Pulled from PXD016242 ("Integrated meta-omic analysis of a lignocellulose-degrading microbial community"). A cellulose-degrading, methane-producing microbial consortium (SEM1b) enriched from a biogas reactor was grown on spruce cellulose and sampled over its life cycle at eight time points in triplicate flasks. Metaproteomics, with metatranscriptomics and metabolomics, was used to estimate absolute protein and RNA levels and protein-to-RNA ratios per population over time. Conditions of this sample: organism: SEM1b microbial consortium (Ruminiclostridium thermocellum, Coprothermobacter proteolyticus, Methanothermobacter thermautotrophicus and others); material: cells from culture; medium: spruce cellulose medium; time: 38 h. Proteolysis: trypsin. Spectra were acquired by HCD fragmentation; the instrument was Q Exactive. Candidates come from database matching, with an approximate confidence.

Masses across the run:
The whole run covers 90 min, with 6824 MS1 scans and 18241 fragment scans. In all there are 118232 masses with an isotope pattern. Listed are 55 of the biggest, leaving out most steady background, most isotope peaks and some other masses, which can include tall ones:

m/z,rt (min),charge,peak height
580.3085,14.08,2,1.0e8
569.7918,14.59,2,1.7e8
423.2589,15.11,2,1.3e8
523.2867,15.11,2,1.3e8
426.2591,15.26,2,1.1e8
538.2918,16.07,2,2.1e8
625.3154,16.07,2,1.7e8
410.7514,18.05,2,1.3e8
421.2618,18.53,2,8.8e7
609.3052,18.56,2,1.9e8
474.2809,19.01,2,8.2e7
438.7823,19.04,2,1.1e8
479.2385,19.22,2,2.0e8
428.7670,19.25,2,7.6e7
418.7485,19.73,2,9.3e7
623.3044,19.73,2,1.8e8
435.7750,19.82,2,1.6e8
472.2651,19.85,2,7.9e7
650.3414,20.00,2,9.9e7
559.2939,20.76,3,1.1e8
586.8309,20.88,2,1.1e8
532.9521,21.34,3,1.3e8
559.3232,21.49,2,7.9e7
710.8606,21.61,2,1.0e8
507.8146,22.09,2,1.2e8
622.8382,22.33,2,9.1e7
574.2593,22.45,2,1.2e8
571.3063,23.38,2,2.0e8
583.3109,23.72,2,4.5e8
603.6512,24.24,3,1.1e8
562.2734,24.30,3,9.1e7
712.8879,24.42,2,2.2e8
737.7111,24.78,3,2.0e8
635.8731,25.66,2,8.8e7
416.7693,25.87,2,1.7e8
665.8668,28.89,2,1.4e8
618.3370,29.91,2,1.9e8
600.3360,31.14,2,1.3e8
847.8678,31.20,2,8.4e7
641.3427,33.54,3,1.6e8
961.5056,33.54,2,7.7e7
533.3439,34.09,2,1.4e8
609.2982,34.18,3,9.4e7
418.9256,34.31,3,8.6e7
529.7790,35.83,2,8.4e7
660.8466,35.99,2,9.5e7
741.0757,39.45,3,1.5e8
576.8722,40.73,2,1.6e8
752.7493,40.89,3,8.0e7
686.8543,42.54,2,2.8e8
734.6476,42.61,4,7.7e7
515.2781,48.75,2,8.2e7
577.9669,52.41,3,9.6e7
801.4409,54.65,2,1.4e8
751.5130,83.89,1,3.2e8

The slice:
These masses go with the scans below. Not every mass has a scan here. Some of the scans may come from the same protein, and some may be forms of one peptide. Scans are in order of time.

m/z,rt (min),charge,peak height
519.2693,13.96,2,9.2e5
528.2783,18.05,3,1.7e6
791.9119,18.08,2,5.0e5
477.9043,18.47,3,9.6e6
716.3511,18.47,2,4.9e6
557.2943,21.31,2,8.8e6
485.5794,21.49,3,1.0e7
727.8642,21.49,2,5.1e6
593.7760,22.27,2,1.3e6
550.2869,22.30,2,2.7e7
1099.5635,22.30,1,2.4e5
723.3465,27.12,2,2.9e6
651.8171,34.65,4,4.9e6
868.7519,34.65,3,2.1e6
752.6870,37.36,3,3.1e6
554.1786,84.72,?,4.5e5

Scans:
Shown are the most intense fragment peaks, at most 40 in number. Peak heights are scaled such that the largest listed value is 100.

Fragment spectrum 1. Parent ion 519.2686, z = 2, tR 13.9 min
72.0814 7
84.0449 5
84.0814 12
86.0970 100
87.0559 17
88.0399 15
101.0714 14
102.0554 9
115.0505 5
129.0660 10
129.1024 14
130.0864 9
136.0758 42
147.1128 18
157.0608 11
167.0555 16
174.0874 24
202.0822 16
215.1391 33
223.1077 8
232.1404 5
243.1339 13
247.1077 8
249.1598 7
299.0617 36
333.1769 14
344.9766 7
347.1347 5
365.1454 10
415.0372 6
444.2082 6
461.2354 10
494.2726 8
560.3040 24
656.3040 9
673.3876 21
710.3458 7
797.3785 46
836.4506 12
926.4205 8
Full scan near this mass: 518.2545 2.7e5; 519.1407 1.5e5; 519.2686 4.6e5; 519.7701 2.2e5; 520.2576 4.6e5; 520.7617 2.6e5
Suggested sequence: NSYIVQGEK
Posterior probability: 0.99
Other candidates: none in contention
Marked peaks: 72.0814 -> Imm-V; 84.0449 -> Imm-E-H2O; 84.0814 -> Imm-K-NH3; 86.0970 -> Imm-L/I; 87.0559 -> a1; 101.0714 -> Imm-Q; 102.0554 -> Imm-E; 129.1024 -> y1-H2O; 130.0864 -> y1-NH3; 136.0758 -> Imm-Y; 147.1128 -> y1; 174.0874 -> a2; 202.0822 -> b2; 333.1769 -> y3; 347.1347 -> b3-H2O; 365.1454 -> b3; 444.2082 -> y4-NH3; 461.2354 -> y4; 560.3040 -> y5; 673.3876 -> y6; 836.4506 -> y7

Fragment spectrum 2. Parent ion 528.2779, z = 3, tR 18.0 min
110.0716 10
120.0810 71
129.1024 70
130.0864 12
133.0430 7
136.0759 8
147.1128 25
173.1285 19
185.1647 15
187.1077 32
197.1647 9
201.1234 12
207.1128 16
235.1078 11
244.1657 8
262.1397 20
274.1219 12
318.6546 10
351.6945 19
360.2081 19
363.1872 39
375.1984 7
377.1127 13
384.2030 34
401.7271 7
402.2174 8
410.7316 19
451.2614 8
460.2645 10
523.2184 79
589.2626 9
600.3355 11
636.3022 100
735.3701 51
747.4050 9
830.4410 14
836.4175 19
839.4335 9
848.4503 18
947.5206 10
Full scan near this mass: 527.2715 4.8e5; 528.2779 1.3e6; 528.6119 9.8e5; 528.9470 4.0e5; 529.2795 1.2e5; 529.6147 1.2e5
Suggested sequence: KIKDDFTVIC[+57.0215]TDK
Posterior probability: 0.99
Other candidates: none in contention
Marked peaks: 120.0810 -> Imm-F; 129.1024 -> y1-H2O; 130.0864 -> y1-NH3; 133.0430 -> Imm-C(cam); 147.1128 -> y1; 173.1285 -> internal TV-CO; 201.1234 -> internal TV; 262.1397 -> y2; 274.1219 -> internal IC[+57.0215]; 318.6546 -> y5++; 363.1872 -> y3; 377.1127 -> internal C[+57.0215]TD; 523.2184 -> y4; 600.3355 -> b5; 636.3022 -> y5; 735.3701 -> y6; 747.4050 -> b6; 830.4410 -> b7-H2O; 836.4175 -> y7; 848.4503 -> b7; 947.5206 -> b8

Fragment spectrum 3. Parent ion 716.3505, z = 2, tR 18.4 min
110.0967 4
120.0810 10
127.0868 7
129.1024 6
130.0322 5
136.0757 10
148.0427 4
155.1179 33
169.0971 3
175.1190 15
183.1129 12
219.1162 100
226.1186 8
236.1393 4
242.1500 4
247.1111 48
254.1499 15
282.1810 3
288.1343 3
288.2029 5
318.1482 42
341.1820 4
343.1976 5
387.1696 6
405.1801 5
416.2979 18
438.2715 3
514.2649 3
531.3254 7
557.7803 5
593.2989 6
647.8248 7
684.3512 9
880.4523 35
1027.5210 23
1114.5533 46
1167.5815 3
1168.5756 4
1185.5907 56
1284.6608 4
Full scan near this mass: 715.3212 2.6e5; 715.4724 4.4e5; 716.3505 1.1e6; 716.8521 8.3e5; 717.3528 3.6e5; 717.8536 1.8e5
Suggested sequence: M[+15.9949]VASFYGEDKIR
Posterior probability: 0.99
Other candidates: none in contention
Marked peaks: 120.0810 -> Imm-F; 136.0757 -> Imm-Y; 175.1190 -> y1; 183.1129 -> b2-CH4SO; 219.1162 -> a2; 247.1111 -> b2; 254.1499 -> b3-CH4SO; 288.2029 -> y2; 318.1482 -> b3; 341.1820 -> b4-CH4SO; 387.1696 -> b4-H2O; 405.1801 -> b4; 416.2979 -> y3; 514.2649 -> y8++; 531.3254 -> y4; 557.7803 -> y9++; 593.2989 -> y10++; 684.3512 -> p-CH4SO++; 880.4523 -> y7; 1027.5210 -> y8; 1114.5533 -> y9; 1167.5815 -> y10-H2O; 1168.5756 -> y10-H2O iso1; 1185.5907 -> y10; 1284.6608 -> y11

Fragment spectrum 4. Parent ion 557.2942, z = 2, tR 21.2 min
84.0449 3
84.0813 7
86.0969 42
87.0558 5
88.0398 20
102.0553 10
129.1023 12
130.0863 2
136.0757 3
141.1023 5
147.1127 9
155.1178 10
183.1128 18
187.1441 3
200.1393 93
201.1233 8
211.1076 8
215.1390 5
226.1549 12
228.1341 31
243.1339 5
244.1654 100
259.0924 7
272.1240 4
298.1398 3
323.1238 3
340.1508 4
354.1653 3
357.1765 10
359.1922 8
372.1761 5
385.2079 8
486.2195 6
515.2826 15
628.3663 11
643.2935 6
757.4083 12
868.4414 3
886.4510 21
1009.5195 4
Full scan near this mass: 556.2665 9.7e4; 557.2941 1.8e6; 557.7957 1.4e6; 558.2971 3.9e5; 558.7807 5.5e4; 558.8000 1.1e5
Suggested sequence: no peptide assigned

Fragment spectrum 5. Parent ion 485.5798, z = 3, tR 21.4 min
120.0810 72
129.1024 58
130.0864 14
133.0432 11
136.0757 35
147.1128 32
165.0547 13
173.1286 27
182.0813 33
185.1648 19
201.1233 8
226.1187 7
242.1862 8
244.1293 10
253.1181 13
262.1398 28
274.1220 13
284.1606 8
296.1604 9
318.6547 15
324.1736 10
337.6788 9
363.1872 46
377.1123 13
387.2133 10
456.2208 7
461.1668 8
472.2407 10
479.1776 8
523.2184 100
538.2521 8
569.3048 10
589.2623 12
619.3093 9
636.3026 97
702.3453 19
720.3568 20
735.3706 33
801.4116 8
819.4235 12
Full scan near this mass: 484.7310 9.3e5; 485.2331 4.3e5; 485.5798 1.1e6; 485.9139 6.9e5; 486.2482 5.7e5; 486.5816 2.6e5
Relative to scan 2, this peptide measures about 128.09 Da lighter. Shared peaks include that scan's y1, y2, y3, y4, y5, y5++ and y6. Moved by the same mass: that scan's b5 to 472.2407 (b4 here), b6 to 619.3093 (b5 here), b7 to 720.3568 (b6 here), b8 to 819.4235 (b7 here).
Suggested sequence: IKDDFTVIC[+57.0215]TDK
Posterior probability: 0.99
Other candidates: none in contention
Marked peaks: 120.0810 -> Imm-F; 129.1024 -> y1-H2O; 130.0864 -> y1-NH3; 133.0432 -> Imm-C(cam); 147.1128 -> y1; 173.1286 -> internal TV-CO; 201.1233 -> internal TV; 242.1862 -> b2; 244.1293 -> y2-H2O; 262.1398 -> y2; 274.1220 -> internal IC[+57.0215]; 318.6547 -> y5++; 363.1872 -> y3; 377.1123 -> internal C[+57.0215]TD; 472.2407 -> b4; 479.1776 -> internal DDFT; 523.2184 -> y4; 619.3093 -> b5; 636.3026 -> y5; 702.3453 -> b6-H2O; 720.3568 -> b6; 735.3706 -> y6; 801.4116 -> b7-H2O; 819.4235 -> b7

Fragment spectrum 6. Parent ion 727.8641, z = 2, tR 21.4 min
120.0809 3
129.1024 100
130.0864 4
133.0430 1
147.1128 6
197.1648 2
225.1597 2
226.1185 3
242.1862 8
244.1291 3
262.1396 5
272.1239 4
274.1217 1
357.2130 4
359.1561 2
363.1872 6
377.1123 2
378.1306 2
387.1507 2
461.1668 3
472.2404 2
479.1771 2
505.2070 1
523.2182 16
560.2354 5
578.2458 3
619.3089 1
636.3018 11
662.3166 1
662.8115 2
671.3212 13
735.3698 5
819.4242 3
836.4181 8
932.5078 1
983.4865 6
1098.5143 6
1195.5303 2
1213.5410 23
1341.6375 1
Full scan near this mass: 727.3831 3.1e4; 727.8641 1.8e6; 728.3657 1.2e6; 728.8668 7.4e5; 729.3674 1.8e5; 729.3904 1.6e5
The same neutral mass as scan 5, at another charge and at about the same time. The peaks in common include scan 5's b5, b7, y1, y2, y3, y4, y5 and y6.
Suggested sequence: IKDDFTVIC[+57.0215]TDK
Posterior probability: 0.99
Other candidates: none in contention
Marked peaks: 120.0809 -> Imm-F; 129.1024 -> y1-H2O; 130.0864 -> y1-NH3; 133.0430 -> Imm-C(cam); 147.1128 -> y1; 225.1597 -> b2-NH3; 242.1862 -> b2; 244.1291 -> y2-H2O; 262.1396 -> y2; 274.1217 -> internal IC[+57.0215]; 357.2130 -> b3; 359.1561 -> internal KDD; 363.1872 -> y3; 377.1123 -> internal C[+57.0215]TD; 378.1306 -> internal DDF; 472.2404 -> b4; 479.1771 -> internal DDFT; 505.2070 -> y4-H2O; 523.2182 -> y4; 619.3089 -> b5; 636.3018 -> y5; 662.3166 -> y11-H2O++; 662.8115 -> y11-NH3++; 671.3212 -> y11++; 735.3698 -> y6; 819.4242 -> b7; 836.4181 -> y7; 932.5078 -> b8; 983.4865 -> y8; 1098.5143 -> y9; 1195.5303 -> y10-H2O; 1213.5410 -> y10; 1341.6375 -> y11

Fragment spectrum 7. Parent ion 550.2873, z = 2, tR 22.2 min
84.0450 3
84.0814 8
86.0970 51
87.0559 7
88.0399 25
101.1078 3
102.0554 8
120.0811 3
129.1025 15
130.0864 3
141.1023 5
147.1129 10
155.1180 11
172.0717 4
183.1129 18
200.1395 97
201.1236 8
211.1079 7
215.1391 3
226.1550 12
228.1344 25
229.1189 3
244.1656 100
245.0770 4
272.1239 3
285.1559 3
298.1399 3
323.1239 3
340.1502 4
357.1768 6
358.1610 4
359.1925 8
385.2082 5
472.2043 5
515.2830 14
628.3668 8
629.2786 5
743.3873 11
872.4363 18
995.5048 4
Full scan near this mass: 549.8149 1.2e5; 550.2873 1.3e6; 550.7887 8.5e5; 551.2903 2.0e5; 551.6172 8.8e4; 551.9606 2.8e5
Suggested sequence: NLEDIGVDPK
Posterior probability: 0.99
Other candidates: none in contention
Marked peaks: 84.0450 -> Imm-E-H2O; 84.0814 -> Imm-K-NH3; 86.0970 -> Imm-L/I; 87.0559 -> a1; 88.0399 -> Imm-D; 101.1078 -> Imm-K; 102.0554 -> Imm-E; 129.1025 -> y1-H2O; 130.0864 -> y1-NH3; 147.1129 -> y1; 200.1395 -> a2; 201.1236 -> internal DI-CO; 211.1079 -> b2-NH3; 226.1550 -> y2-H2O; 228.1344 -> b2; 229.1189 -> internal DI; 244.1656 -> y2; 245.0770 -> internal ED; 272.1239 -> internal GVD; 340.1502 -> b3-NH3; 357.1768 -> b3; 358.1610 -> internal LED; 359.1925 -> y3; 385.2082 -> internal DIGV; 472.2043 -> b4; 515.2830 -> y5; 628.3668 -> y6; 743.3873 -> y7; 872.4363 -> y8

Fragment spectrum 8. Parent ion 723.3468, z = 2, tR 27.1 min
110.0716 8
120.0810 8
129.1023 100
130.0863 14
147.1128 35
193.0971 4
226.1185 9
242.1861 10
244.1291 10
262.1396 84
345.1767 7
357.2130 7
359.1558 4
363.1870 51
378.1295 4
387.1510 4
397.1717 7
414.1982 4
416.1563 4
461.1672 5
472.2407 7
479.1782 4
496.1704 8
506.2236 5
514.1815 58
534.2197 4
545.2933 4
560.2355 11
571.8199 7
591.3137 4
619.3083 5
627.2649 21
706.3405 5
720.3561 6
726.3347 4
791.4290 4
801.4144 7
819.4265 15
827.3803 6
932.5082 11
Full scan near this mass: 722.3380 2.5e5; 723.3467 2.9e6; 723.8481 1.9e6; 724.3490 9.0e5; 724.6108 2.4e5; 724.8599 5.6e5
Against scan 6, the neutral mass is about 9.03 Da lighter. The peaks in common include scan 6's b3, b4, b5, b7, b8, y1, y2 and y3. Shifted by that mass: that scan's y4 to 514.1815, y5 to 627.2649, y6 to 726.3347, y7 to 827.3803.
Suggested sequence: IKDDFTVIC[+47.9847]TDK
Posterior probability: 0.90
Other candidates: none in contention
Marked peaks: 120.0810 -> Imm-F; 129.1023 -> y1-H2O; 130.0863 -> y1-NH3; 147.1128 -> y1; 242.1861 -> b2; 244.1291 -> y2-H2O; 262.1396 -> y2; 345.1767 -> y3-H2O; 357.2130 -> b3; 359.1558 -> internal KDD; 363.1870 -> y3; 378.1295 -> internal DDF; 414.1982 -> y7++; 472.2407 -> b4; 479.1782 -> internal DDFT; 496.1704 -> y4-H2O; 506.2236 -> internal KDDF; 514.1815 -> y4; 591.3137 -> a5; 619.3083 -> b5; 627.2649 -> y5; 720.3561 -> b6; 726.3347 -> y6; 791.4290 -> a7; 801.4144 -> b7-H2O; 819.4265 -> b7; 827.3803 -> y7; 932.5082 -> b8

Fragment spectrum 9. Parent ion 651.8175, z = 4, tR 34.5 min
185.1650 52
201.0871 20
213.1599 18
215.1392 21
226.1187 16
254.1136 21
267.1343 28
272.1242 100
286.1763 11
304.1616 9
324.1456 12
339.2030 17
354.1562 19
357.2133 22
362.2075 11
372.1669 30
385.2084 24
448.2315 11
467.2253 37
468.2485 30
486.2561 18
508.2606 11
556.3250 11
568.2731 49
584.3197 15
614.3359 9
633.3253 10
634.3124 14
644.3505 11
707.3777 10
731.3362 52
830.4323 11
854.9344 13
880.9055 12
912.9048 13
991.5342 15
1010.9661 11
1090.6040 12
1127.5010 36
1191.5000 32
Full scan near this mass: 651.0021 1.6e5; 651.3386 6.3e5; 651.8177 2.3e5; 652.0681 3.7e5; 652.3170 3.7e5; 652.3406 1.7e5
Suggested sequence: VLSFHPVPNVHWPDTM[+15.9949]YTYER
Posterior probability: 0.99
Other candidates: none in contention
Marked peaks: 185.1650 -> a2; 213.1599 -> b2; 304.1616 -> y2; 354.1562 -> internal SFH-H2O; 372.1669 -> internal SFH; 448.2315 -> internal PNVH; 467.2253 -> y3; 556.3250 -> a5; 568.2731 -> y4; 584.3197 -> b5; 614.3359 -> b11++; 634.3124 -> internal PNVHW; 644.3505 -> internal PVPNVH; 707.3777 -> b12++; 731.3362 -> y5; 854.9344 -> b15-H2O++; 880.9055 -> y14-CH4SO++; 912.9048 -> y14++; 991.5342 -> b9; 1010.9661 -> y16++; 1090.6040 -> b10; 1127.5010 -> y9-CH4SO; 1191.5000 -> y9

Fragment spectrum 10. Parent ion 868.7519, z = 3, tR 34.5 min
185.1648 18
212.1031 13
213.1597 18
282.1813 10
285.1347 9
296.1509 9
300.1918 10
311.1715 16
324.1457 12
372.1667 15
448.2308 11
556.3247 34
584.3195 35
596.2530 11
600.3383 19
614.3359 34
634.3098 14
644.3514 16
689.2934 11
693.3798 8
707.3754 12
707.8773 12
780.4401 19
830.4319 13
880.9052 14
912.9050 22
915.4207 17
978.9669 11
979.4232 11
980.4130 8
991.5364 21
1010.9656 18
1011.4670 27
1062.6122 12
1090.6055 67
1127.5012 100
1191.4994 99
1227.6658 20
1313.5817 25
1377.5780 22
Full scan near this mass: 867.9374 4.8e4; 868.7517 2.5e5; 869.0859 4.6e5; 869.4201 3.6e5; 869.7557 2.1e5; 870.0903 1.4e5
Same neutral mass as scan 9, in a different charge state and at about the same time. Recurring here: that scan's b5, b9, b10, b11++, b12++, y9, y14++ and y16++.
Suggested sequence: VLSFHPVPNVHWPDTM[+15.9949]YTYER
Posterior probability: 0.90
Other candidates: none in contention
Marked peaks: 185.1648 -> a2; 212.1031 -> internal PN; 213.1597 -> b2; 282.1813 -> b3-H2O; 285.1347 -> internal FH; 296.1509 -> internal HW-CO; 300.1918 -> b3; 311.1715 -> internal VPN; 324.1457 -> internal HW; 372.1667 -> internal SFH; 448.2308 -> internal PNVH; 556.3247 -> a5; 584.3195 -> b5; 596.2530 -> y9++; 614.3359 -> b11++; 634.3098 -> internal PNVHW; 644.3514 -> internal PVPNVH; 689.2934 -> y10++; 707.3754 -> b12++; 707.8773 -> b12++ iso1; 780.4401 -> b7; 880.9052 -> y14-CH4SO++; 912.9050 -> y14++; 915.4207 -> y7-CH4SO; 978.9669 -> y16-CH4SO++; 979.4232 -> y7; 991.5364 -> b9; 1010.9656 -> y16++; 1011.4670 -> y16++ iso1; 1062.6122 -> a10; 1090.6055 -> b10; 1127.5012 -> y9-CH4SO; 1191.4994 -> y9; 1227.6658 -> b11; 1313.5817 -> y10-CH4SO; 1377.5780 -> y10

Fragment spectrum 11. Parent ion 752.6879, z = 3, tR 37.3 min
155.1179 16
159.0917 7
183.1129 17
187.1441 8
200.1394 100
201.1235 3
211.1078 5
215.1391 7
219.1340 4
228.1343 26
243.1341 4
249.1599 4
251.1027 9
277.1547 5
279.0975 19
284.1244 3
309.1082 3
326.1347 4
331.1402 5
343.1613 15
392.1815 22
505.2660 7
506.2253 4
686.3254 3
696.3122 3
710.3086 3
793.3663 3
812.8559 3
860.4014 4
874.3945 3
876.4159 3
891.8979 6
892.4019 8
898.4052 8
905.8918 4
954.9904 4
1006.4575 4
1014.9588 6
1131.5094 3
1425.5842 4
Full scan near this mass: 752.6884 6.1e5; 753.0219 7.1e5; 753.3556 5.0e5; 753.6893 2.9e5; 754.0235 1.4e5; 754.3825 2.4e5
Suggested sequence: NIDYLIVNHM[+15.9949]EPDHSGWIS
Posterior probability: 0.90
Other candidates: none in contention
Marked peaks: 159.0917 -> Imm-W; 200.1394 -> a2; 201.1235 -> y2-H2O; 211.1078 -> b2-NH3; 219.1340 -> y2; 228.1343 -> b2; 249.1599 -> internal YL-CO; 251.1027 -> internal DY-CO; 277.1547 -> internal YL; 279.0975 -> internal DY; 326.1347 -> b3-NH3; 331.1402 -> internal SGW; 343.1613 -> b3; 392.1815 -> internal IDY; 505.2660 -> internal IDYL; 506.2253 -> b4; 686.3254 -> y6; 898.4052 -> y8; 1014.9588 -> y17++; 1425.5842 -> y12

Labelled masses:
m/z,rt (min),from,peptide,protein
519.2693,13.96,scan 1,NSYIVQGEK,Beta-lactamase domain protein (A3DFI5)
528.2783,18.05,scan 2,KIKDDFTVIC[+57.0215]TDK,Beta-lactamase domain protein (A3DFI5)
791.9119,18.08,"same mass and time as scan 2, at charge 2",KIKDDFTVIC[+57.0215]TDK,Beta-lactamase domain protein (A3DFI5)
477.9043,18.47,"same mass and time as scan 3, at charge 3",M[+15.9949]VASFYGEDKIR,Beta-lactamase domain protein (A3DFI5)
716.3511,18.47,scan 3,M[+15.9949]VASFYGEDKIR,Beta-lactamase domain protein (A3DFI5)
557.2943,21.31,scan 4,unknown,-
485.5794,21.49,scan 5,IKDDFTVIC[+57.0215]TDK,Beta-lactamase domain protein (A3DFI5)
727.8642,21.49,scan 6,IKDDFTVIC[+57.0215]TDK,Beta-lactamase domain protein (A3DFI5)
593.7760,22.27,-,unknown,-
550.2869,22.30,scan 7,NLEDIGVDPK,Beta-lactamase domain protein (A3DFI5)
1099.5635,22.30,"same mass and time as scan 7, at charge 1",NLEDIGVDPK,Beta-lactamase domain protein (A3DFI5)
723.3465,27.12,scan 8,IKDDFTVIC[+47.9847]TDK,Beta-lactamase domain protein (A3DFI5)
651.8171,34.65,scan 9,VLSFHPVPNVHWPDTM[+15.9949]YTYER,Beta-lactamase domain protein (A3DFI5)
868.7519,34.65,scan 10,VLSFHPVPNVHWPDTM[+15.9949]YTYER,Beta-lactamase domain protein (A3DFI5)
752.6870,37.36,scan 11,NIDYLIVNHM[+15.9949]EPDHSGWIS,Beta-lactamase domain protein (A3DFI5)
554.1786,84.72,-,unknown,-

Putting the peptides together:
- Scans 1, 2, 3, 5, 6, 7, 8, 9, 10 and 11: 7 peptides of Beta-lactamase domain protein (Cthe_1485, A3DFI5, Acetivibrio thermocellus). These scans cover residues 45-53, 73-101, 105-117, 121-132 and 147-167 of its 417 residues.